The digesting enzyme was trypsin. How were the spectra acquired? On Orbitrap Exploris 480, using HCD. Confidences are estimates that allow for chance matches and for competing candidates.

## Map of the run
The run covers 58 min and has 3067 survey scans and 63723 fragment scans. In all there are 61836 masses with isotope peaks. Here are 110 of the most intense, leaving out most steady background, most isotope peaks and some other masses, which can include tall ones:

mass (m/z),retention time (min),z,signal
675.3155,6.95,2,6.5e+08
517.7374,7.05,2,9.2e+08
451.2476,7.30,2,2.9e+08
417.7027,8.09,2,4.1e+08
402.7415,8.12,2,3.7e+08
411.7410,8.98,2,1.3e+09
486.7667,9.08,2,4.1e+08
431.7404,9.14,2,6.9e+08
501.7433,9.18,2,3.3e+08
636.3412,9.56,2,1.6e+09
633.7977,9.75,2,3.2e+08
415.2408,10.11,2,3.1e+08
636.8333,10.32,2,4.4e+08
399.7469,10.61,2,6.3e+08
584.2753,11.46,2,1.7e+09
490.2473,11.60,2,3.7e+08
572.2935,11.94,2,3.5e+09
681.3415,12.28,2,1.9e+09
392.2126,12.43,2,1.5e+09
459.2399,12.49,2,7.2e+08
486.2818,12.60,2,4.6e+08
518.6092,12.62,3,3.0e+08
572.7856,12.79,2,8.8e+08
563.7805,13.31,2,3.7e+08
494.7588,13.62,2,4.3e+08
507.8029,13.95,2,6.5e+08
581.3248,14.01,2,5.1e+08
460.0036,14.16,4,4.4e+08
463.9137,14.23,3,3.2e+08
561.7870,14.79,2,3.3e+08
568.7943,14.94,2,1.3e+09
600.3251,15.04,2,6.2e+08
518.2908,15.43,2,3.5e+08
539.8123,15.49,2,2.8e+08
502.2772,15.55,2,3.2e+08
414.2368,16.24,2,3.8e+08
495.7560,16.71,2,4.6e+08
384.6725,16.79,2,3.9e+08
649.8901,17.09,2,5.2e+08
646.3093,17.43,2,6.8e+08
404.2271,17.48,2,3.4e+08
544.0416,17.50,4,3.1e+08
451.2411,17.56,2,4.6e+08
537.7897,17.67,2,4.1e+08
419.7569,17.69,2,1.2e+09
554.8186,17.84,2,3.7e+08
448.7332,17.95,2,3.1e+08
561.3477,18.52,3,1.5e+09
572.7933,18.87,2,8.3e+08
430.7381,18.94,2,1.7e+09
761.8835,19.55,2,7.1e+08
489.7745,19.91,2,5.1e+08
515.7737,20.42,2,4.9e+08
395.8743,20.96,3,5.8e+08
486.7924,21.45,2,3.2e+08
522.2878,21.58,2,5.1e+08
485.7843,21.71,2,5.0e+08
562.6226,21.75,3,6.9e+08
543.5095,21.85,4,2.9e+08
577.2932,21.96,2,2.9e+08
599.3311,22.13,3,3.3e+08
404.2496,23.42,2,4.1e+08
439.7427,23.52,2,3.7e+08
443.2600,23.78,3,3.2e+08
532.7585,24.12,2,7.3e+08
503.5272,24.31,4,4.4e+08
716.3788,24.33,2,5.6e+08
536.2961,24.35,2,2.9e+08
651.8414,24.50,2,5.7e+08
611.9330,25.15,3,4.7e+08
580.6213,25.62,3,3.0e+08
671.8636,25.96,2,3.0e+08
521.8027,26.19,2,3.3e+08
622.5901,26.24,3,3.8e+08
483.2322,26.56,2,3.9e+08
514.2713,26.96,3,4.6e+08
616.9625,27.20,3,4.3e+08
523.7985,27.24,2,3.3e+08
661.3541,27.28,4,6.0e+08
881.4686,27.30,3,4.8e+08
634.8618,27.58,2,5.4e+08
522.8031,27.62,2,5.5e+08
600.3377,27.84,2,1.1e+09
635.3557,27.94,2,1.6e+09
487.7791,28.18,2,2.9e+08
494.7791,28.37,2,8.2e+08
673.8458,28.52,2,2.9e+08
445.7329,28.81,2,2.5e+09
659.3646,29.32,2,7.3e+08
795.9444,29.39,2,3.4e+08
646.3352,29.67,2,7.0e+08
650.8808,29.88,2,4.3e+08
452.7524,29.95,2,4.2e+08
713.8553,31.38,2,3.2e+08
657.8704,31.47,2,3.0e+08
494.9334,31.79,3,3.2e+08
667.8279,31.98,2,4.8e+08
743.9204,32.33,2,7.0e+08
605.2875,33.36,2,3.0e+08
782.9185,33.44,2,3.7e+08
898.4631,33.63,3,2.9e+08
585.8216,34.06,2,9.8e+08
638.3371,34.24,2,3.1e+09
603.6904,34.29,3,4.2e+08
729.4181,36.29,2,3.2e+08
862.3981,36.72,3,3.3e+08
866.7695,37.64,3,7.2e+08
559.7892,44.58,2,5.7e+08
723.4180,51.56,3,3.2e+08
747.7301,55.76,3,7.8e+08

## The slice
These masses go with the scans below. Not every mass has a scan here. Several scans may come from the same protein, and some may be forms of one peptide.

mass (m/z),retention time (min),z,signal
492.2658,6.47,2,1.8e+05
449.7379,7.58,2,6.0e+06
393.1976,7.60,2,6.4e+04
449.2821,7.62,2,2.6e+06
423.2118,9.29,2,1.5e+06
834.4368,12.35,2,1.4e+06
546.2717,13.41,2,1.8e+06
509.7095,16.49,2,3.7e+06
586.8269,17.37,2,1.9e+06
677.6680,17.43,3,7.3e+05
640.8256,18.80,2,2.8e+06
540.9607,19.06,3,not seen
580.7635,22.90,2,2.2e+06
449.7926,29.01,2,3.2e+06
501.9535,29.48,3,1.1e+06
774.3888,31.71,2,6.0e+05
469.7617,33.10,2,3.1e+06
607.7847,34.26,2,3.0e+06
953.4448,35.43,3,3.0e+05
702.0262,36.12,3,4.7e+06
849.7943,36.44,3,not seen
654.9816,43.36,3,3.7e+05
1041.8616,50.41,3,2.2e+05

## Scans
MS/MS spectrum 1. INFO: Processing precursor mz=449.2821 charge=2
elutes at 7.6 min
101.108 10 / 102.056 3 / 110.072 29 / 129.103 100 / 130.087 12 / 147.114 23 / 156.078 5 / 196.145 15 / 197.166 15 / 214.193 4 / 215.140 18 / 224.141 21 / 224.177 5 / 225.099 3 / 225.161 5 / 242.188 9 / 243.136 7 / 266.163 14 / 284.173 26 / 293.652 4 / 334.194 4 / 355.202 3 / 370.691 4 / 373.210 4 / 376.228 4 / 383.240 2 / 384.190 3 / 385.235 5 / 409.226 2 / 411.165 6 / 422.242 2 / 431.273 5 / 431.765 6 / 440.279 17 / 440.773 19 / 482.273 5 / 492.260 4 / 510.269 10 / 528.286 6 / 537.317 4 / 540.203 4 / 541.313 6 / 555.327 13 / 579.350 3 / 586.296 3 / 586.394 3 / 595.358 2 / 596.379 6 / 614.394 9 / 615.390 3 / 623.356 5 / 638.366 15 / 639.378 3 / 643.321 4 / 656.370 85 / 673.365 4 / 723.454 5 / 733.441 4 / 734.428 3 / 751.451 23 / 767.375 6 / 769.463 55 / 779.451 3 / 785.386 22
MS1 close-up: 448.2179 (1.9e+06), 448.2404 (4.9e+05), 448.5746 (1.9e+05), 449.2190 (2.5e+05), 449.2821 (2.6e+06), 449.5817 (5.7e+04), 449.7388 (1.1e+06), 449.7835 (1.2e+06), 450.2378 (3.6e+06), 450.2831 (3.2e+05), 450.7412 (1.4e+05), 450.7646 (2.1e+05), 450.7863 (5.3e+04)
Interpretation: KLTGTIHK
Probability correct: 99%
Protein: Protein RecA (recA, A0A4P6HGW3, Solidesulfovibrio carbinolicus)
Explained peaks:
  101.11 a1
  110.07 imm H
  129.10 y1-H2O
  130.09 y1-NH3
  147.11 y1
  214.19 a2
  215.14 LT internal
  224.18 b2-H2O
  225.16 b2-NH3
  242.19 b2
  266.16 y2-H2O
  284.17 y2
  373.21 LTGT internal
  376.23 b7²⁺
  385.24 y7²⁺
  440.28 p-H2O²⁺
  440.77 p-NH3²⁺
  537.32 y5-H2O
  555.33 y5
  586.39 a6
  596.38 b6-H2O
  614.39 b6
  638.37 y6-H2O
  656.37 y6
  723.45 a7
  733.44 b7-H2O
  734.43 b7-NH3
  751.45 b7
  769.46 y7

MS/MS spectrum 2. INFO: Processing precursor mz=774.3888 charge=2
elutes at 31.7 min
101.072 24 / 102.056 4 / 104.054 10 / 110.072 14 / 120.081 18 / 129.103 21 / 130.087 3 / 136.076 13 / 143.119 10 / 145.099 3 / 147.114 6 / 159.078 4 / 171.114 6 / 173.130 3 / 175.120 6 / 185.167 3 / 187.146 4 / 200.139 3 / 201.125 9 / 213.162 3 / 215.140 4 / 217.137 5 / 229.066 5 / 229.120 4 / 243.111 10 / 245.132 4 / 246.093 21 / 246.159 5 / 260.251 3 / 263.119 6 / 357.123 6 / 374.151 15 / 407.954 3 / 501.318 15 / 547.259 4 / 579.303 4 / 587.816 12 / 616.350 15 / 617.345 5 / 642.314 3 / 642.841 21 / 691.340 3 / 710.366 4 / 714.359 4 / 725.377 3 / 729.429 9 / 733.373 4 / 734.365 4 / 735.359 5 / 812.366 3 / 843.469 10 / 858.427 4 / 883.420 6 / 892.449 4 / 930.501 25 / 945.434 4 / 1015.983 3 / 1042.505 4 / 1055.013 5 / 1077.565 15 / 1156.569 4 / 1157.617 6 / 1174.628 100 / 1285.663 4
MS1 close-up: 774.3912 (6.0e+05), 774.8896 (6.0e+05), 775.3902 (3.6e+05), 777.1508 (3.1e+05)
Interpretation: MNQPFSNIDAAIAR
Probability correct: 99%
Protein: 3,4-dihydroxy-2-butanone 4-phosphate synthase (ribB, A0A4P6I3P2, Solidesulfovibrio carbinolicus)
Explained peaks:
  101.07 imm Q
  104.05 imm M
  120.08 imm F
  175.12 y1
  201.13 ID-CO internal
  229.07 b2-NH3
  229.12 ID internal
  243.11 NQ internal
  245.13 PF internal
  246.09 b2
  246.16 y2
  357.12 b3-NH3
  374.15 b3
  501.32 y5
  579.30 y11-NH3²⁺
  587.82 y11²⁺
  616.35 y6
  642.84 y12-H2O²⁺
  729.43 y7
  843.47 y8
  930.50 y9
  1077.57 y10
  1157.62 y11-NH3
  1174.63 y11
  1285.66 y12-NH3

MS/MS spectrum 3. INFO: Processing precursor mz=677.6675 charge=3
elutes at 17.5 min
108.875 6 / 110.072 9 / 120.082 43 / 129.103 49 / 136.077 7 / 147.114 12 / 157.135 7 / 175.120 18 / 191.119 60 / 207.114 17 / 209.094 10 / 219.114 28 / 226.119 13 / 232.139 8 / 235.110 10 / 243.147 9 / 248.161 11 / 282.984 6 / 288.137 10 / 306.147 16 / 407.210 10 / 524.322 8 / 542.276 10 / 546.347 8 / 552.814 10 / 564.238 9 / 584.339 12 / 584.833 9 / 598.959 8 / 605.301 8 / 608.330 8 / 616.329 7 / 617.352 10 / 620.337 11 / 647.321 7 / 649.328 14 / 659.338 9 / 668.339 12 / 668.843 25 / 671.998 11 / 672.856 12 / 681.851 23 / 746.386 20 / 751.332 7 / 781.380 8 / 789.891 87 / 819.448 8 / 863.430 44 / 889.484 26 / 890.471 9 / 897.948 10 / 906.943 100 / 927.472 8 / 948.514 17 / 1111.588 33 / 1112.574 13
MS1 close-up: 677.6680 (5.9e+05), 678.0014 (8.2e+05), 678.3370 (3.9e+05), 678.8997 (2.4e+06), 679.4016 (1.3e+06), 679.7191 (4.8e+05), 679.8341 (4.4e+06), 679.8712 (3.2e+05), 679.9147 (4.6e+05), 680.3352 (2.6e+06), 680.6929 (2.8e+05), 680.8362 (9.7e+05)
Interpretation: AFSFSEEESKGSQATAAKR
Probability correct: 90%
Protein: Curli assembly protein CsgG (C3Y92_02600, A0A4P6HI52, Solidesulfovibrio carbinolicus)
Explained peaks:
  120.08 imm F
  175.12 y1
  191.12 a2
  207.11 FS-CO internal
  219.11 b2
  235.11 FS internal
  288.14 b3-H2O
  306.15 b3
  546.35 y5
  552.81 y11²⁺
  608.33 y12-H2O²⁺
  672.00 p-NH3³⁺
  672.86 y13-H2O²⁺
  681.85 y13²⁺
  746.39 y14²⁺
  781.38 y15-NH3²⁺
  789.89 y15²⁺
  863.43 y16²⁺
  889.48 y9
  897.95 y17-H2O²⁺
  906.94 y17²⁺

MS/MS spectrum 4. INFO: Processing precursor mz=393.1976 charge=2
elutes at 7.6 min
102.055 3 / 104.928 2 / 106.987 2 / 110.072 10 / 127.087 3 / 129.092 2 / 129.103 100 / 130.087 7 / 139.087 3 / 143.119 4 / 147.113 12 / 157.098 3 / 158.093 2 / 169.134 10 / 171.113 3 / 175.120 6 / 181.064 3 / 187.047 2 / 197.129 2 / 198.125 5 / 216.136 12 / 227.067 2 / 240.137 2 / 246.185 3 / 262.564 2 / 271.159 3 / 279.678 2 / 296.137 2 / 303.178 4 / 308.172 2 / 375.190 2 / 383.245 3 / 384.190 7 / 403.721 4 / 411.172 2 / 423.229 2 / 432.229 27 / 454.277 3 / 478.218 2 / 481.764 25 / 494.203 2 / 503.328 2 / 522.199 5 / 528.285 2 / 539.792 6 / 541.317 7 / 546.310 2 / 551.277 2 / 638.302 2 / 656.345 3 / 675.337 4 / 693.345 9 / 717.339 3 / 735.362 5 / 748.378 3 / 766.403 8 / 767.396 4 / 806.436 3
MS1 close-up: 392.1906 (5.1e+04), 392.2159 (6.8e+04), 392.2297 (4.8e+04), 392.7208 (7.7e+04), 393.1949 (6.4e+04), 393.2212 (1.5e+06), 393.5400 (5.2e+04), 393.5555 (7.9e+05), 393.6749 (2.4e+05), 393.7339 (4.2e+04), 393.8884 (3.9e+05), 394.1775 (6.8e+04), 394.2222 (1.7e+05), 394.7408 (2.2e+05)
Interpretation: EDSAHVK
Probability correct: 99%
Protein: Protein RecA (recA, A0A4P6HGW3, Solidesulfovibrio carbinolicus)
Explained peaks:
  102.06 a1
  110.07 imm H
  129.10 y1-H2O
  130.09 y1-NH3
  147.11 y1
  227.07 b2-H2O
  246.19 y2
  271.16 y5²⁺
  383.25 y3
  384.19 p-H2O²⁺
  454.28 y4
  522.20 b5-H2O
  541.32 y5
  656.35 y6

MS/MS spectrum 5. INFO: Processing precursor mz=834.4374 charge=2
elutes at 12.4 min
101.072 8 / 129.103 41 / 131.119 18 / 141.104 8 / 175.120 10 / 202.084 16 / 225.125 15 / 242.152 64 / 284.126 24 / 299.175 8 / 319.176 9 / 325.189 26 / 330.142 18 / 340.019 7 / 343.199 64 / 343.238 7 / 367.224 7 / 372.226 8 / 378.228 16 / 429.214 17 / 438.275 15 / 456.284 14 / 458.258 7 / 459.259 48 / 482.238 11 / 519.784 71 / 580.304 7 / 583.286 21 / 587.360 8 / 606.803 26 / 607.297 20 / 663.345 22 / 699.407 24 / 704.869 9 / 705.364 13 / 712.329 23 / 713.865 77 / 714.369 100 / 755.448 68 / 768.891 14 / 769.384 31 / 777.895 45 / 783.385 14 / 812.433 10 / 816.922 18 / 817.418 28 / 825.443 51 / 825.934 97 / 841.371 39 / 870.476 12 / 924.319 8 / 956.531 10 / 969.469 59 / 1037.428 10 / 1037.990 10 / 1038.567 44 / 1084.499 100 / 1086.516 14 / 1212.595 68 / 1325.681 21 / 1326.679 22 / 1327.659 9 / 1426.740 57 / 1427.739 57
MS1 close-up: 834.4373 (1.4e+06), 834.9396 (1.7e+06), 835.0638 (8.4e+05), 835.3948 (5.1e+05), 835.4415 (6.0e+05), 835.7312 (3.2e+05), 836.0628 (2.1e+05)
Interpretation: IQTLKDKEETYGSR
Probability correct: 99%
Protein: Protein RecA (recA, A0A4P6HGW3, Solidesulfovibrio carbinolicus)
Explained peaks:
  101.07 imm Q
  175.12 y1
  225.13 b2-NH3
  242.15 b2
  319.18 y3
  325.19 b3-H2O
  343.20 b3
  343.24 TLK internal
  372.23 KDK internal
  438.28 b4-H2O
  456.28 b4
  482.24 y4
  583.29 y5
  606.80 y10²⁺
  663.35 y11²⁺
  699.41 b6
  704.87 y12-H2O²⁺
  705.36 y12-NH3²⁺
  712.33 y6
  713.87 y12²⁺
  714.37 y12²⁺ isotope
  768.89 y13-H2O²⁺
  769.38 y13-NH3²⁺
  777.90 y13²⁺
  825.44 p-H2O²⁺
  825.93 p-NH3²⁺
  841.37 y7
  956.53 b8
  969.47 y8
  1084.50 y9
  1212.60 y10
  1325.68 y11
  1326.68 y11 isotope
  1426.74 y12
  1427.74 y12 isotope

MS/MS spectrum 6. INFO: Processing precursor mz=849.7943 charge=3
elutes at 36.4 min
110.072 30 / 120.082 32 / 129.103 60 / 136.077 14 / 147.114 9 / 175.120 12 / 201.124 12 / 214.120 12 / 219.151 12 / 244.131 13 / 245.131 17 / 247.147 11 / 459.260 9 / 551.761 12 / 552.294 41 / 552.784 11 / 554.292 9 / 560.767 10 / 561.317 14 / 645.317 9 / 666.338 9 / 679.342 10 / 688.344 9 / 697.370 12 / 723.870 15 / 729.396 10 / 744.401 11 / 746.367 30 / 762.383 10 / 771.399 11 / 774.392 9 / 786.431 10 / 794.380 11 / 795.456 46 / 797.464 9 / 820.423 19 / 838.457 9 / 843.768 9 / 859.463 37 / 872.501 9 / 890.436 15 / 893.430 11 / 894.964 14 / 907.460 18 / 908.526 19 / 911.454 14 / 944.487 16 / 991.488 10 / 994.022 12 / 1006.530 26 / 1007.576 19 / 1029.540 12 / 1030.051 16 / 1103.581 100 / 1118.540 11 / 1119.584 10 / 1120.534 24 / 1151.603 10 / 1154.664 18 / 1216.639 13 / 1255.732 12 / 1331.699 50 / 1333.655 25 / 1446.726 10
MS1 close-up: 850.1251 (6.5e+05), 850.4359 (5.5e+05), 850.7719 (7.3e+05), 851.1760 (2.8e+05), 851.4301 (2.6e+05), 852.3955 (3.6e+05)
Interpretation: VFDKAVVEAEKPDLVIDEFVER
Probability correct: 90%
Protein: AlgX/AlgJ SGNH hydrolase-like domain-containing protein (C3Y92_03035, A0A4P6HK88, Solidesulfovibrio carbinolicus)
Explained peaks:
  120.08 imm F
  175.12 y1
  219.15 a2
  247.15 b2
  666.34 y11²⁺
  679.34 y5
  729.40 y19³⁺
  771.40 b14²⁺
  794.38 y6
  843.77 p-H2O³⁺
  890.44 y7-NH3
  894.96 y15²⁺
  907.46 y7
  944.49 y16²⁺
  994.02 y17²⁺
  1006.53 y8
  1029.54 y18²⁺
  1030.05 y18²⁺ isotope
  1119.58 y9
  1216.64 b11
  1331.70 y11
Looks chimeric with: KELSTAMETEVNLPFITADASGPK, charge 3, m/z 850.43; its peaks: y1 147.11, y5 459.26, y7 645.32, y8 746.37, y11 1103.58

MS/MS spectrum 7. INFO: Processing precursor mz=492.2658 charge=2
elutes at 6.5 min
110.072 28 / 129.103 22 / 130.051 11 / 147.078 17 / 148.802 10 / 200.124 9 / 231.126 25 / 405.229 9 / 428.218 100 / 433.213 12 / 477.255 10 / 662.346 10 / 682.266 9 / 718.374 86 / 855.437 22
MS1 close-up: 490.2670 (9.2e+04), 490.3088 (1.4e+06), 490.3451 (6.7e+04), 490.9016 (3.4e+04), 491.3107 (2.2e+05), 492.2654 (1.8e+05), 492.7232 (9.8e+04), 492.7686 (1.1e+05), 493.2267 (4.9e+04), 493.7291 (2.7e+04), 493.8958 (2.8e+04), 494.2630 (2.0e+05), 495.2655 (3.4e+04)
Interpretation: KHGQGAVMR
Probability correct: 80%
Protein: Protein RecA (recA, A0A4P6HGW3, Solidesulfovibrio carbinolicus), if the peptide is right
Explained peaks:
  110.07 imm H
  405.23 y3
  428.22 y8²⁺
  718.37 y7
  855.44 y8

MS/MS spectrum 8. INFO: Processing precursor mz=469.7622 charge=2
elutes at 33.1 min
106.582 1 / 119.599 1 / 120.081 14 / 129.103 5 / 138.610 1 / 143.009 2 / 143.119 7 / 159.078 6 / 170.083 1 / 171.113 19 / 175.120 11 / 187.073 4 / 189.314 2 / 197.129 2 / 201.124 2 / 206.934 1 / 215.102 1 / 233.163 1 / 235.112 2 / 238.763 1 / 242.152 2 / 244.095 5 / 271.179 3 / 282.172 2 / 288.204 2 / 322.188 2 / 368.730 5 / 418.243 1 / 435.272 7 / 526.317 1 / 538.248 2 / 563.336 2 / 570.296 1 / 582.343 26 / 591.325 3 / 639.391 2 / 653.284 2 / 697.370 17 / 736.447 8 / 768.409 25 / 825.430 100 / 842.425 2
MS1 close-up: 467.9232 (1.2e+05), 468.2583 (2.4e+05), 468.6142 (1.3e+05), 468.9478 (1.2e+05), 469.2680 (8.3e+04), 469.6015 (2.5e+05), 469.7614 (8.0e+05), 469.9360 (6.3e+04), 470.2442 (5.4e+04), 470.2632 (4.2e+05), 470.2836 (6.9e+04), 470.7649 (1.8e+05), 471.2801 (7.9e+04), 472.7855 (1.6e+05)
Interpretation: IGADFFIR
Probability correct: 99%
Protein: Curli assembly protein CsgG (C3Y92_02600, A0A4P6HI52, Solidesulfovibrio carbinolicus)
Explained peaks:
  120.08 imm F
  143.12 a2
  159.08 AD-CO internal
  171.11 b2
  175.12 y1
  187.07 AD internal
  242.15 b3
  244.10 GAD internal
  271.18 y2-NH3
  288.20 y2
  418.24 y3-NH3
  435.27 y3
  582.34 y4
  697.37 y5
  768.41 y6
  825.43 y7

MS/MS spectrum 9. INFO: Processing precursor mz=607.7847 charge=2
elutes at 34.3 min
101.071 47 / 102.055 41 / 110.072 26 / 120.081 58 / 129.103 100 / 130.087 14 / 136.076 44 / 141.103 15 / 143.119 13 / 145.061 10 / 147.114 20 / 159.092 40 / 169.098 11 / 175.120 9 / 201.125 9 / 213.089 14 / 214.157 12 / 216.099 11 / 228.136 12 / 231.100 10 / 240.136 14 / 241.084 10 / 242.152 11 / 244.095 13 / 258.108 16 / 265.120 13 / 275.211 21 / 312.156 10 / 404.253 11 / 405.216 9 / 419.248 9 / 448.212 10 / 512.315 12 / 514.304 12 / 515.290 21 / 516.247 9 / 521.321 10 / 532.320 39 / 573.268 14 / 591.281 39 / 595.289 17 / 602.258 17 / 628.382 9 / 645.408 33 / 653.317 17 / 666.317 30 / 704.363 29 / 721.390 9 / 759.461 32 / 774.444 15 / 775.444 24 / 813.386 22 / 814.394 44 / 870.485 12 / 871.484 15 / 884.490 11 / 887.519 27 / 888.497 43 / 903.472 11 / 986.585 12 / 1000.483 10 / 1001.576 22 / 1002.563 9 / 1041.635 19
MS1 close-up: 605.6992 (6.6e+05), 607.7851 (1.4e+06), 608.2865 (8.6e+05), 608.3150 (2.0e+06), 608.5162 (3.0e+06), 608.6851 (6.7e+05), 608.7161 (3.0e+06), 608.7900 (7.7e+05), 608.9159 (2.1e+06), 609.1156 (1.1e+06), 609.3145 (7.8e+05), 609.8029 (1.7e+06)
Interpretation: SGAWFAFGSER
Probability correct: 99%
Protein: Protein RecA (recA, A0A4P6HGW3, Solidesulfovibrio carbinolicus)
Explained peaks:
  102.06 imm E
  120.08 imm F
  145.06 b2
  159.09 imm W
  175.12 y1
  216.10 b3
  448.21 y4
  595.29 y5
  666.32 y6
  813.39 y7

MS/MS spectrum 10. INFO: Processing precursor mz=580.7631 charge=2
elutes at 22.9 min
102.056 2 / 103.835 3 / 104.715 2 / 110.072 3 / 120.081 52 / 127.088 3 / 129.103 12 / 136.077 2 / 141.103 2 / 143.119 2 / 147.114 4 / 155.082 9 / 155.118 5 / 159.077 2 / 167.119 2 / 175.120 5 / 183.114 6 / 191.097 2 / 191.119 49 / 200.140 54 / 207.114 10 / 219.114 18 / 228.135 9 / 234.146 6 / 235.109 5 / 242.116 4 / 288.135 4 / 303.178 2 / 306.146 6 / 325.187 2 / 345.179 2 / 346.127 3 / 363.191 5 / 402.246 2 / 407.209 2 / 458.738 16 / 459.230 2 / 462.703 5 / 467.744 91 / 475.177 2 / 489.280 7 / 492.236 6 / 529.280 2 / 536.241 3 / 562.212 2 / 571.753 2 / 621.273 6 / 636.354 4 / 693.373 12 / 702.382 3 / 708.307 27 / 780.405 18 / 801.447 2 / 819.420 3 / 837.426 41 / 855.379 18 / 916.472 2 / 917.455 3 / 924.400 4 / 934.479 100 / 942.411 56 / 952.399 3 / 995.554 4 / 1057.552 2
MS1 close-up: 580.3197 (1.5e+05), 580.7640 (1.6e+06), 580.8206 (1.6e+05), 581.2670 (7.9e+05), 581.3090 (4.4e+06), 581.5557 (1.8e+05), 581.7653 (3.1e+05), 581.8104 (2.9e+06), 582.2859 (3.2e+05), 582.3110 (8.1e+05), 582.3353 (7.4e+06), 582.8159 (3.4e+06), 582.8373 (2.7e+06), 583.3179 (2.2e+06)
Interpretation: AFSFSEEESK
Probability correct: 99%
Protein: Curli assembly protein CsgG (C3Y92_02600, A0A4P6HI52, Solidesulfovibrio carbinolicus)
Explained peaks:
  102.06 imm E
  120.08 imm F
  129.10 y1-H2O
  147.11 y1
  191.12 a2
  219.11 b2
  234.15 y2
  288.14 b3-H2O
  306.15 b3
  345.18 y3-H2O
  346.13 SEE internal
  363.19 y3
  462.70 y8-H2O²⁺
  492.24 y4
  536.24 y9-H2O²⁺
  571.75 p-H2O²⁺
  621.27 y5
  708.31 y6
  855.38 y7
  924.40 y8-H2O
  942.41 y8
Looks chimeric with: NLPGSGFSVQR, charge 2, m/z 581.31; its peaks: y1 175.12, b2 228.14, y2 303.18, b3 325.19, y3 402.25, y4 489.28, y5 636.35, y6 693.37, y7 780.41, y8 837.43, y9 934.48

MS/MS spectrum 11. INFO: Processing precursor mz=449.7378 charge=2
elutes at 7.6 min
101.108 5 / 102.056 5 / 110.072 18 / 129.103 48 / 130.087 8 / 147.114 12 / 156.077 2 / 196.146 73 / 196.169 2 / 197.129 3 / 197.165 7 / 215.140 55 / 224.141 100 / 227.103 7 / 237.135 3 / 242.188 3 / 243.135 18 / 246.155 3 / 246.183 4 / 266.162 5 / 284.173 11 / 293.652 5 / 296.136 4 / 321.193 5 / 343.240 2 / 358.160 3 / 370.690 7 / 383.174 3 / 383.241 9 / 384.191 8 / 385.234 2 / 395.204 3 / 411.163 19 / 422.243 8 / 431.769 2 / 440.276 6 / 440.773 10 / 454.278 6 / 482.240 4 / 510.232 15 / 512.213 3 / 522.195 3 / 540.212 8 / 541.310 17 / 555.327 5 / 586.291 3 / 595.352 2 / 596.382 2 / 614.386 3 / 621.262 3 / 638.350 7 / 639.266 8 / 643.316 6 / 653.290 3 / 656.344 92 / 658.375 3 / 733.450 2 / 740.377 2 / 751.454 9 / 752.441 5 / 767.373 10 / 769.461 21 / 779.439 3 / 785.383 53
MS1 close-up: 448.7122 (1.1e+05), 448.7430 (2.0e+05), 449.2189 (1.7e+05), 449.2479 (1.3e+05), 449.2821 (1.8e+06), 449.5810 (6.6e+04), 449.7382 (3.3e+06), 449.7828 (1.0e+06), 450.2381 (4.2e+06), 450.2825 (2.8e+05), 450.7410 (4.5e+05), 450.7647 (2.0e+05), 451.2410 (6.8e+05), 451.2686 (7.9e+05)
Compared with scan 4, the neutral mass is about 113.08 Da heavier. Recurring here: that scan's y1, y2, y3, y4, y5 and y6.
Interpretation: LEDSAHVK
Probability correct: 99%
Protein: Protein RecA (recA, A0A4P6HGW3, Solidesulfovibrio carbinolicus)
Explained peaks:
  101.11 imm K
  102.06 imm E
  110.07 imm H
  129.10 y1-H2O
  130.09 y1-NH3
  147.11 y1
  215.14 a2
  237.14 HV internal
  243.14 b2
  246.18 y2
  296.14 SAH internal
  358.16 b3
  383.24 y3
  384.19 y7-H2O²⁺
  395.20 SAHV internal
  411.16 DSAH internal
  454.28 y4
  541.31 y5
  653.29 b6
  656.34 y6
  767.37 y7-H2O
  785.38 y7
Looks chimeric with: KLTGTIHK, charge 2, m/z 449.28; its peaks: b2 242.19, y2 284.17, y5 555.33, b6 614.39, b7 751.45, y7 769.46

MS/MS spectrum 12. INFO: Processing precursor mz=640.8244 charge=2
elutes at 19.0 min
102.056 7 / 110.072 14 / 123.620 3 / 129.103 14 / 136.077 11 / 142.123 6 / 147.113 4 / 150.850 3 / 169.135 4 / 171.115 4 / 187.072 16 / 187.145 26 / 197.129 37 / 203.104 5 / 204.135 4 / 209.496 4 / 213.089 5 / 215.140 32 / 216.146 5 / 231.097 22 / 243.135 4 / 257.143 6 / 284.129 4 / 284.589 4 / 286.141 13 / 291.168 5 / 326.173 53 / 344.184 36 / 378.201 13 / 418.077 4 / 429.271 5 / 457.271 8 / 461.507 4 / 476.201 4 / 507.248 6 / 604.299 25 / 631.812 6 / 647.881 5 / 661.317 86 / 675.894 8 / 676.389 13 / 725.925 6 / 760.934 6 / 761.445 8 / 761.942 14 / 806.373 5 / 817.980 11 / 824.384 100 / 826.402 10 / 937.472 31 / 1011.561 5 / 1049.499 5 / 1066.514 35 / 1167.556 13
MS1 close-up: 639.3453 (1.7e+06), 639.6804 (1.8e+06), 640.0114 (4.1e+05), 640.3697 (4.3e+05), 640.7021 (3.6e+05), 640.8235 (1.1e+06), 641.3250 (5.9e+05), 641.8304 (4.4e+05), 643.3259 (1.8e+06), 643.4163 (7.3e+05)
Interpretation: ITEIYGPESSGK
Probability correct: 99%
Protein: Protein RecA (recA, A0A4P6HGW3, Solidesulfovibrio carbinolicus)
Explained peaks:
  102.06 imm E
  129.10 y1-H2O
  136.08 imm Y
  147.11 y1
  187.15 a2
  197.13 b2-H2O
  203.10 TE-CO internal
  204.14 y2
  213.09 TE-H2O internal
  215.14 b2
  231.10 TE internal
  243.14 EI internal
  284.13 GPE internal
  291.17 y3
  326.17 b3-H2O
  344.18 b3
  378.20 y4
  429.27 a4
  457.27 b4
  507.25 y5
  604.30 y6
  631.81 p-H2O²⁺
  661.32 y7
  806.37 y8-H2O
  824.38 y8
  937.47 y9
  1049.50 y10-NH3
  1066.51 y10
  1167.56 y11

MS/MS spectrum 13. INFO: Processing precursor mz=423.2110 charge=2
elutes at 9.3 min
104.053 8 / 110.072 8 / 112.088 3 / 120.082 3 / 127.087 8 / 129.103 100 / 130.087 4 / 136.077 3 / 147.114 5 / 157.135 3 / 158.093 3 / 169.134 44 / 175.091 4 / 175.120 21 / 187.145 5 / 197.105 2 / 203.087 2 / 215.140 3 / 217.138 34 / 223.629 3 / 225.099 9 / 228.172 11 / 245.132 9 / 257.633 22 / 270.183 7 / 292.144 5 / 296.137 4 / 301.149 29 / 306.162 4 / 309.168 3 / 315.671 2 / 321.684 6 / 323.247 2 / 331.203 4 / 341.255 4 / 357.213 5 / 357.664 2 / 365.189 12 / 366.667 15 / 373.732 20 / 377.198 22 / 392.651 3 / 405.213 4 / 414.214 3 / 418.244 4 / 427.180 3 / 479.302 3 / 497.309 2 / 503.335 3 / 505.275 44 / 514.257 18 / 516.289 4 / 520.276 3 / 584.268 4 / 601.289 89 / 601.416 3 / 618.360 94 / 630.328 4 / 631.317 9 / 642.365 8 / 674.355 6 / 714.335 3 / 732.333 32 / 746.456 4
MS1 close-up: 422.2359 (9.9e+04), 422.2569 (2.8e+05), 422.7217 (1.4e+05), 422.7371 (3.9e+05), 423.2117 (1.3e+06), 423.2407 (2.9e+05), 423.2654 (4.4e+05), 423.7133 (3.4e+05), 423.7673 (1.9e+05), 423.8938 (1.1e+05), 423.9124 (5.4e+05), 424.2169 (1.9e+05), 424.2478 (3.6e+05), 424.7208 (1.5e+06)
Interpretation: LMSHAMR
Probability correct: 99%
Protein: Protein RecA (recA, A0A4P6HGW3, Solidesulfovibrio carbinolicus)
Explained peaks:
  104.05 imm M
  110.07 imm H
  112.09 imm R-NH3
  158.09 y1-NH3
  175.12 y1
  217.14 a2
  245.13 b2
  257.63 y4²⁺
  292.14 y5-H2O²⁺
  296.14 SHA internal
  301.15 y5²⁺
  306.16 y2
  357.66 y6-H2O²⁺
  366.67 y6²⁺
  377.20 y3
  427.18 MSHA internal
  514.26 y4
  584.27 y5-NH3
  601.29 y5
  732.33 y6

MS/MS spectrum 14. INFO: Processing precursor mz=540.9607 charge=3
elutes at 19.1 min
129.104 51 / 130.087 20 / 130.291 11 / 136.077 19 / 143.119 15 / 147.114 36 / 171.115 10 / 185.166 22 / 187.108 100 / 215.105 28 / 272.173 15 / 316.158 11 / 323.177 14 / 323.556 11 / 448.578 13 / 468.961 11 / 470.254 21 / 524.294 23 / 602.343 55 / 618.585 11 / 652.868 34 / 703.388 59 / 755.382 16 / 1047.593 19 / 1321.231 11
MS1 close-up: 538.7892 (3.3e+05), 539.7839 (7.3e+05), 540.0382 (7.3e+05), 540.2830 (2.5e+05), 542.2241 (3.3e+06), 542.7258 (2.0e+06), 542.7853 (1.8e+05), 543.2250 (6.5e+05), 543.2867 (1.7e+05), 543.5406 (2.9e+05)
Interpretation: DVTTGVSAADRVTTVK at M+1
Probability correct: 90%
Protein: 3,4-dihydroxy-2-butanone 4-phosphate synthase (ribB, A0A4P6I3P2, Solidesulfovibrio carbinolicus)
Explained peaks:
  129.10 y1-H2O
  130.09 y1-NH3
  147.11 y1
  187.11 a2
  215.11 b2
  316.16 b3
  524.29 y10²⁺
  602.34 y12²⁺
  652.87 y13²⁺
  703.39 y14²⁺
  1047.59 y10

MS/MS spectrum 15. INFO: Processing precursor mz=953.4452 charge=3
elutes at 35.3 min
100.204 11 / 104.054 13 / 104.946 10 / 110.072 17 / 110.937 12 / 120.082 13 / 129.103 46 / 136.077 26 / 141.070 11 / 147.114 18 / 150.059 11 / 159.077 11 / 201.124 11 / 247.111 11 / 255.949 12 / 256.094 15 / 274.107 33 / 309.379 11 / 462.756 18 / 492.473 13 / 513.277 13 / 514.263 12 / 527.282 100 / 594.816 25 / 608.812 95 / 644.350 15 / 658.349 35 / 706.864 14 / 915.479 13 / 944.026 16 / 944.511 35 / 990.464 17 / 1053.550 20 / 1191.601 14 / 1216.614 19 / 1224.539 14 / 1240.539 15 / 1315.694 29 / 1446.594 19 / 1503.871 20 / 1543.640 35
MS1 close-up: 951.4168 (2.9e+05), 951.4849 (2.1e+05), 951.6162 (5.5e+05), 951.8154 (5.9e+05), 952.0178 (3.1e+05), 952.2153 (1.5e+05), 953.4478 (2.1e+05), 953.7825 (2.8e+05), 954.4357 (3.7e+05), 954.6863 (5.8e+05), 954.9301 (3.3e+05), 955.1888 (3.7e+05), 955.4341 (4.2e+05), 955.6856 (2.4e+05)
Interpretation: LREHLGFAEYVPPPSPEVMEEEDGM
Probability correct: 90%
Protein: Protein RecA (recA, A0A4P6HGW3, Solidesulfovibrio carbinolicus)
Explained peaks:
  104.05 imm M
  110.07 imm H
  120.08 imm F
  136.08 imm Y
  150.06 y1
  462.76 b8²⁺
  527.28 b9²⁺
  608.81 b10²⁺
  658.35 b11²⁺
  706.86 b12²⁺
  1053.55 b9
  1216.61 b10
  1315.69 b11
  1446.59 y13
  1543.64 y14

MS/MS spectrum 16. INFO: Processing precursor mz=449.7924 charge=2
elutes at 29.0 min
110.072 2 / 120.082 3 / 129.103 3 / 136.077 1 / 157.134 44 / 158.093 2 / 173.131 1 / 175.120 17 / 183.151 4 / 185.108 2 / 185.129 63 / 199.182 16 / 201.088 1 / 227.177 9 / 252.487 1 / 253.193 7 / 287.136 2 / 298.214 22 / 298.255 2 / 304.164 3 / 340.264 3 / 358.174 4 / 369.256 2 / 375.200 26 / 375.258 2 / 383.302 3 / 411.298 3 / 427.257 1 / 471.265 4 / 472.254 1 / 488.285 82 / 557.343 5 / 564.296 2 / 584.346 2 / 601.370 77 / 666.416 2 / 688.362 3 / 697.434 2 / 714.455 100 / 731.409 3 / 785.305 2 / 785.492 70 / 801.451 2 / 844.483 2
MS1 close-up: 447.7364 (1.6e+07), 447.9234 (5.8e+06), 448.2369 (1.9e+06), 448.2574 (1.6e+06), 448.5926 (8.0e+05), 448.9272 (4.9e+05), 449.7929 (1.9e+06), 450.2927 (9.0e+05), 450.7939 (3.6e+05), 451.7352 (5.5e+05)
Interpretation: IALLLAER
Probability correct: 99%
Protein: Curli assembly protein CsgG (C3Y92_02600, A0A4P6HI52, Solidesulfovibrio carbinolicus)
Explained peaks:
  157.13 a2
  158.09 y1-NH3
  175.12 y1
  185.13 b2
  199.18 LL-CO internal
  201.09 AE internal
  227.18 LL internal
  287.14 y2-NH3
  298.21 b3
  304.16 y2
  340.26 LLL internal
  358.17 y3-NH3
  375.20 y3
  383.30 a4
  411.30 b4
  427.26 LLAE internal
  488.29 y4
  584.35 y5-NH3
  601.37 y5
  697.43 y6-NH3
  714.46 y6
  785.49 y7

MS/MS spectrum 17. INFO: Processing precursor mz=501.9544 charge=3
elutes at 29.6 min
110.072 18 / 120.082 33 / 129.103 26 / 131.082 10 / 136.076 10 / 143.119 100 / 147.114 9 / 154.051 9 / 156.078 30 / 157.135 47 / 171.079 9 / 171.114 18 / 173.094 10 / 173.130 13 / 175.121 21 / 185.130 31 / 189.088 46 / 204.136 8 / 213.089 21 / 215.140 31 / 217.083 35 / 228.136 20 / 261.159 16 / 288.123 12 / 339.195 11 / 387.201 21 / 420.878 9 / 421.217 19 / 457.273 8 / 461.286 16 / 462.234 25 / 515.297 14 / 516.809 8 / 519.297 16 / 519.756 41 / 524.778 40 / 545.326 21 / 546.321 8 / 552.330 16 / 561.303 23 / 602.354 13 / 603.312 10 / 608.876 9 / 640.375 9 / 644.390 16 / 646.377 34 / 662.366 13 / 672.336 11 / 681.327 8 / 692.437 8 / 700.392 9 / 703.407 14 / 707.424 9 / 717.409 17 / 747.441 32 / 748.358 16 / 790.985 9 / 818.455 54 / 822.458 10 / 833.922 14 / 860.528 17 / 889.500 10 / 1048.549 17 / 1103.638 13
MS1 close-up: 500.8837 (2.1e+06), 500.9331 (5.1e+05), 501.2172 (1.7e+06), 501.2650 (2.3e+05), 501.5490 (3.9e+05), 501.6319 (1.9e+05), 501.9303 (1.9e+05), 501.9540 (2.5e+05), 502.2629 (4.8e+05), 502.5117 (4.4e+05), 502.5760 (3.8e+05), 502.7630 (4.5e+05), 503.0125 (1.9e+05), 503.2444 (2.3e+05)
Interpretation: SEALATALTTIERK
Probability correct: 99%
Protein: Protein RecA (recA, A0A4P6HGW3, Solidesulfovibrio carbinolicus)
Explained peaks:
  129.10 y1-H2O
  147.11 y1
  189.09 a2
  217.08 b2
  288.12 b3
  457.27 y8-H2O²⁺
  516.81 y9²⁺
  552.33 y10²⁺
  608.88 y11²⁺
  644.39 y12²⁺
  700.39 y13-NH3²⁺
  747.44 y6
  860.53 y7
  1103.64 y10
Looks chimeric with: ELPDPEDFVTGKR, charge 3, m/z 501.59; its peaks: y1 175.12, y4 461.29, y6 707.42, y7 822.46, y9 1048.55

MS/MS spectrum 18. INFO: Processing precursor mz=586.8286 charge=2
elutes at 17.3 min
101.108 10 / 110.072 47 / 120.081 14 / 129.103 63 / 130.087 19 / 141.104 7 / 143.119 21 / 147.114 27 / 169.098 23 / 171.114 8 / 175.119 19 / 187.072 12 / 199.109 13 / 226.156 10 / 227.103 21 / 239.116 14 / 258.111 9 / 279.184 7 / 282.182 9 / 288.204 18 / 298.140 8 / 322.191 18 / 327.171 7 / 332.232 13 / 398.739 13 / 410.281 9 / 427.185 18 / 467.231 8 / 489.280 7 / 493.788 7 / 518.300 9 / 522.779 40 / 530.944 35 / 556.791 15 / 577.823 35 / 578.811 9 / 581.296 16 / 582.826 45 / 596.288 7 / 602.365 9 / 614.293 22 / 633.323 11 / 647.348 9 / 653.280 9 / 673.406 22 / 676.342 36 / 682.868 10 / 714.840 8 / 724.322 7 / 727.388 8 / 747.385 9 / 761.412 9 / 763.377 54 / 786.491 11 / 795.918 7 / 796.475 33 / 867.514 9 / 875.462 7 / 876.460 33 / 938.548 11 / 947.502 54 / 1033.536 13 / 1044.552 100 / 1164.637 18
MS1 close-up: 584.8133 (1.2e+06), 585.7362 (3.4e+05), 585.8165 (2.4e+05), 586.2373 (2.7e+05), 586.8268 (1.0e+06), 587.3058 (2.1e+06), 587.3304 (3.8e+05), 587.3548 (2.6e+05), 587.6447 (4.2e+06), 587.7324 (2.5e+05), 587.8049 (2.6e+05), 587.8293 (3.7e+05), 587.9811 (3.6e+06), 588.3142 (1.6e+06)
Interpretation: KPALSPQEFR
Probability correct: 99%
Protein: Protein RecA (recA, A0A4P6HGW3, Solidesulfovibrio carbinolicus)
Explained peaks:
  101.11 a1
  120.08 imm F
  175.12 y1
  226.16 b2
  279.18 b3-H2O
  282.18 PAL internal
  322.19 y2
  410.28 b4
  522.78 y9²⁺
  577.82 p-H2O²⁺
  676.34 y5
  763.38 y6
  876.46 y7
  947.50 y8
  1044.55 y9
Looks chimeric with: GLPEAEPEAAPERVPAK, charge 3, m/z 587.65; its peaks: y1 147.11, b2 171.11, y7 796.48, y8 867.51, y9 938.55, y11 1164.64

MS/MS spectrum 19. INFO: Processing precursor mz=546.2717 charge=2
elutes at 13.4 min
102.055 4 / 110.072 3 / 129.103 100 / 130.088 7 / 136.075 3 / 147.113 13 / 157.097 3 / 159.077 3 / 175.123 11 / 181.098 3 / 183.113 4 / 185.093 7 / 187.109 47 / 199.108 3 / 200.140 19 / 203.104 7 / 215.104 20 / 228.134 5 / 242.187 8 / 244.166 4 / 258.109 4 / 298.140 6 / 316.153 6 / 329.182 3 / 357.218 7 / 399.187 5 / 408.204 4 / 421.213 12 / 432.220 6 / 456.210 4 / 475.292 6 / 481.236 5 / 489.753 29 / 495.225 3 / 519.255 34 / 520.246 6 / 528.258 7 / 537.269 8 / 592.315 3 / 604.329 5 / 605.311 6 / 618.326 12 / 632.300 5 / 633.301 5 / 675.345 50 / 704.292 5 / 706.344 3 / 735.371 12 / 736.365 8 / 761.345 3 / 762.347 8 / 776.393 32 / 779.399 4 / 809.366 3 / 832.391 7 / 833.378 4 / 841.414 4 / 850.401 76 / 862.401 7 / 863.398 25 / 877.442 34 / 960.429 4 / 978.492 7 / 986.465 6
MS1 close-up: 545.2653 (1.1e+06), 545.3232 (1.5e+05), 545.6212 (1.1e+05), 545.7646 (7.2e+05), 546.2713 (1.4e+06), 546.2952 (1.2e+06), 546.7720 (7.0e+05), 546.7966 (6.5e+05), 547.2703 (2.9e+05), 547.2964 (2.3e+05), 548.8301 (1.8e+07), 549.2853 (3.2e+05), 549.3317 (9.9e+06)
Interpretation: DVTTGVSAADR
Probability correct: 99%
Protein: 3,4-dihydroxy-2-butanone 4-phosphate synthase (ribB, A0A4P6I3P2, Solidesulfovibrio carbinolicus)
Explained peaks:
  187.11 a2
  215.10 b2
  258.11 AAD internal
  298.14 b3-H2O
  316.15 b3
  329.18 VSAA internal
  399.19 b4-H2O
  432.22 y4
  456.21 b5-H2O
  519.26 y5
  537.27 p-H2O²⁺
  618.33 y6
  675.35 y7
  776.39 y8
  877.44 y9
Looks chimeric with: LKDMETNLK, charge 2, m/z 546.30; its peaks: y1 147.11, b2 242.19, b3 357.22, y4 475.29, y5 604.33, y6 735.37, b7 832.39, y7 850.40, y8 978.49

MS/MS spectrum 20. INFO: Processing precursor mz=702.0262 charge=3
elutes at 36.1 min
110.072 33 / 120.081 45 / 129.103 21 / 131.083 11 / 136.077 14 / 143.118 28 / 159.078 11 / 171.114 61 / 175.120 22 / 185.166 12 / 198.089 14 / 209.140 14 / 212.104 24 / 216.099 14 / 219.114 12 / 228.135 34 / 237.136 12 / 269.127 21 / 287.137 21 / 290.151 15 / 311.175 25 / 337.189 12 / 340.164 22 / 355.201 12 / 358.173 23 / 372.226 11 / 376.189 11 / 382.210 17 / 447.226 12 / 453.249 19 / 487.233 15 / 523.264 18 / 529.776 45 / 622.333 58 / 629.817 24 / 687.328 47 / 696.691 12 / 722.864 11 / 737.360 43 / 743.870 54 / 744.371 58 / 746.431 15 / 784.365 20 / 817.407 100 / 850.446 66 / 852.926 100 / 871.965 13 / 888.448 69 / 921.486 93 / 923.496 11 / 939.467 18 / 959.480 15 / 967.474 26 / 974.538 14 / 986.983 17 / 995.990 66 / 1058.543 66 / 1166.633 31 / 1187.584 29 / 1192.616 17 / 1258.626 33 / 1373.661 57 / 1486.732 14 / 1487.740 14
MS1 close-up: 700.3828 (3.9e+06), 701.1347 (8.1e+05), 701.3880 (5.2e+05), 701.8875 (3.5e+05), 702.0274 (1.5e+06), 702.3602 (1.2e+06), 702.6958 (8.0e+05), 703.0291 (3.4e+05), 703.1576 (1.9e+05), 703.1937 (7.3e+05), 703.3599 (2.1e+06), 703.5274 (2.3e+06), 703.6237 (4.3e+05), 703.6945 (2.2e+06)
Interpretation: LGGTAAFIDAEHALDVNYAR
Probability correct: 99%
Protein: Protein RecA (recA, A0A4P6HGW3, Solidesulfovibrio carbinolicus)
Explained peaks:
  110.07 imm H
  120.08 imm F
  131.08 GT-CO internal
  136.08 imm Y
  143.12 a2
  159.08 GT internal
  171.11 b2
  175.12 y1
  198.09 GGT-H2O internal
  216.10 GGT internal
  219.11 AF internal
  228.14 b3
  287.14 GGTA internal
  290.15 AAF internal
  311.18 b4-H2O
  376.19 FID internal
  382.21 b5-H2O
  447.23 AFID internal
  453.25 b6-H2O
  523.26 y4
  529.78 y9²⁺
  622.33 y5
  629.82 y11²⁺
  687.33 y12²⁺
  737.36 y6
  743.87 y13²⁺
  744.37 y13²⁺ isotope
  817.41 y14²⁺
  850.45 y7
  852.93 y15²⁺
  888.45 y16²⁺
  921.49 y8
  967.47 y18²⁺
  986.98 y19-H2O²⁺
  995.99 y19²⁺
  1058.54 y9
  1187.58 y10
  1258.63 y11
  1373.66 y12
  1486.73 y13
  1487.74 y13 isotope

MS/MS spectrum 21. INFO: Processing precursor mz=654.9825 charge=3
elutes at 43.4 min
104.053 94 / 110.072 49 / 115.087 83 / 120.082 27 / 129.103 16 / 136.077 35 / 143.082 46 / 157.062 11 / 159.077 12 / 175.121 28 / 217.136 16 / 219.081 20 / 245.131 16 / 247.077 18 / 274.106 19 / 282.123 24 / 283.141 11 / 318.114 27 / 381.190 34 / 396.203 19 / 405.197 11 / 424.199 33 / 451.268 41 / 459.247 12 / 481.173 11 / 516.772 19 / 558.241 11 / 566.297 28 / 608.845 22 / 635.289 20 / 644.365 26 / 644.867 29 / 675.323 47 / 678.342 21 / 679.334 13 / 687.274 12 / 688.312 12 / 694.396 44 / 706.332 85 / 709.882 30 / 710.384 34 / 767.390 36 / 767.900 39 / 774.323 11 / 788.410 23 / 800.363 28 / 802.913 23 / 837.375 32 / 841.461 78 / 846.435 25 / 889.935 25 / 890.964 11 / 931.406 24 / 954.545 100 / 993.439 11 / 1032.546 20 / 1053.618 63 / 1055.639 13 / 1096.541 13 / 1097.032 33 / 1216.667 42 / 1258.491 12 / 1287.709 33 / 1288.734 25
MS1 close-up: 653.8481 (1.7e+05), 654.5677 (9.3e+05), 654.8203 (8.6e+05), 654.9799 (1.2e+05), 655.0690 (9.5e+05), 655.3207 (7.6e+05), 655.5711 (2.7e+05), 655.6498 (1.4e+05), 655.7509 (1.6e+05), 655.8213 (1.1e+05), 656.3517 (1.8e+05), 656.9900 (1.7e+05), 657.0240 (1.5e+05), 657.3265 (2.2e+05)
Interpretation: DSFAHELMPFLSEHFR
Probability correct: 99%
Protein: AlgX/AlgJ SGNH hydrolase-like domain-containing protein (C3Y92_03035, A0A4P6HK88, Solidesulfovibrio carbinolicus)
Explained peaks:
  104.05 imm M
  110.07 imm H
  120.08 imm F
  175.12 y1
  459.25 y3
  516.77 y8²⁺
  558.24 b5
  675.32 y5
  679.33 b12-H2O²⁺
  687.27 b6
  688.31 b12²⁺
  788.41 y6
  800.36 b7
  931.41 b8
  1032.55 y8
Looks chimeric with: AASGHPGGAMSSADMAYVLFKDYLR, charge 4, m/z 654.57; its peaks: b2 143.08, b5 424.20, y3 451.27, y4 566.30, y5 694.40, b9 706.33, b10 837.38, y6 841.46, y7 954.55, y8 1053.62

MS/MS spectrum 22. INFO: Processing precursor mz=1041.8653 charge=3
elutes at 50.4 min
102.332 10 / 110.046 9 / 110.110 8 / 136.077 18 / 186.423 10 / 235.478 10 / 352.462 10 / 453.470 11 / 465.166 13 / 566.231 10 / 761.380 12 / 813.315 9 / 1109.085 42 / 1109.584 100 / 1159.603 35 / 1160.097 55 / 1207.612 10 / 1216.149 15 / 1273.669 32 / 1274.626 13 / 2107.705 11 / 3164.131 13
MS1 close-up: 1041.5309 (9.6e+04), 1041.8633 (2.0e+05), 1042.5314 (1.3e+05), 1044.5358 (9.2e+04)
Interpretation: GDYEINITPGLTGGLASMLALSDRFPEER at M+1
Probability correct: 45%
Competing matches: GDYEIN[+0.9840]ITPGLTGGLASMLALSDRFPEER - 15%
Protein: AlgX/AlgJ SGNH hydrolase-like domain-containing protein (C3Y92_03035, A0A4P6HK88, Solidesulfovibrio carbinolicus), if the peptide is right
Explained peaks, assuming the first:
  136.08 imm Y
  465.17 b4
  1109.09 y21²⁺
  1109.58 y21²⁺ isotope
  1159.60 y22²⁺
  1160.10 y22²⁺ isotope
  1216.15 y23²⁺
  1274.63 b12

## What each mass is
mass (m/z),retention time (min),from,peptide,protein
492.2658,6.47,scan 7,KHGQGAVMR (uncertain),"recA, if the peptide is right"
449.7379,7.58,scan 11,LEDSAHVK,recA
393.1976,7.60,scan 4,EDSAHVK,recA
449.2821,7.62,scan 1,KLTGTIHK,recA
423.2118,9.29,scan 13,LMSHAMR,recA
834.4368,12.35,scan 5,IQTLKDKEETYGSR,recA
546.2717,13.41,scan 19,DVTTGVSAADR,ribB
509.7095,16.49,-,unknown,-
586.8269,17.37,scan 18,KPALSPQEFR,recA
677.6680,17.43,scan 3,AFSFSEEESKGSQATAAKR,Curli assembly protein CsgG (A0A4P6HI52)
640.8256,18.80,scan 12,ITEIYGPESSGK,recA
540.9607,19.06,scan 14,DVTTGVSAADRVTTVK at M+1,ribB
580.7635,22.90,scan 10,AFSFSEEESK,Curli assembly protein CsgG (A0A4P6HI52)
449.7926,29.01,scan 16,IALLLAER,Curli assembly protein CsgG (A0A4P6HI52)
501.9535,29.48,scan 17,SEALATALTTIERK,recA
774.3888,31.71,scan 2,MNQPFSNIDAAIAR,ribB
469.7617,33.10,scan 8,IGADFFIR,Curli assembly protein CsgG (A0A4P6HI52)
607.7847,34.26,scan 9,SGAWFAFGSER,recA
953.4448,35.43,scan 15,LREHLGFAEYVPPPSPEVMEEEDGM,recA
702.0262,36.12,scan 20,LGGTAAFIDAEHALDVNYAR,recA
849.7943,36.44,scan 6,VFDKAVVEAEKPDLVIDEFVER,AlgX/AlgJ SGNH hydrolase-like domain-containing protein (A0A4P6HK88)
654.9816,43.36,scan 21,DSFAHELMPFLSEHFR,AlgX/AlgJ SGNH hydrolase-like domain-containing protein (A0A4P6HK88)
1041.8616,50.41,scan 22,GDYEINITPGLTGGLASMLALSDRFPEER at M+1 (only a guess),"AlgX/AlgJ SGNH hydrolase-like domain-containing protein (A0A4P6HK88), if the peptide is right"

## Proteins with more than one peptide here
- Scans 1, 4, 5, 9, 11, 12, 13, 15, 17, 18 and 20: 11 peptides of Protein RecA (recA, A0A4P6HGW3, Solidesulfovibrio carbinolicus). These scans cover residues 4-27, 36-43, 68-79, 93-112, 177-191, 236-249, 295-305 and 331-355 of its 355 residues. Scan 7 may belong here too.
- Scans 2, 14 and 19: 3 peptides of 3,4-dihydroxy-2-butanone 4-phosphate synthase (ribB, A0A4P6I3P2, Solidesulfovibrio carbinolicus). These scans cover residues 1-14 and 103-118 of its 214 residues.
- Scans 3, 8, 10 and 16: 4 peptides of Curli assembly protein CsgG (C3Y92_02600, A0A4P6HI52, Solidesulfovibrio carbinolicus). These scans cover residues 22-40, 60-67 and 128-135 of its 213 residues.
- Scans 6 and 21: 2 peptides of AlgX/AlgJ SGNH hydrolase-like domain-containing protein (C3Y92_03035, A0A4P6HK88, Solidesulfovibrio carbinolicus). These scans cover residues 326-341 and 358-379 of its 394 residues. Scan 22 may belong here too.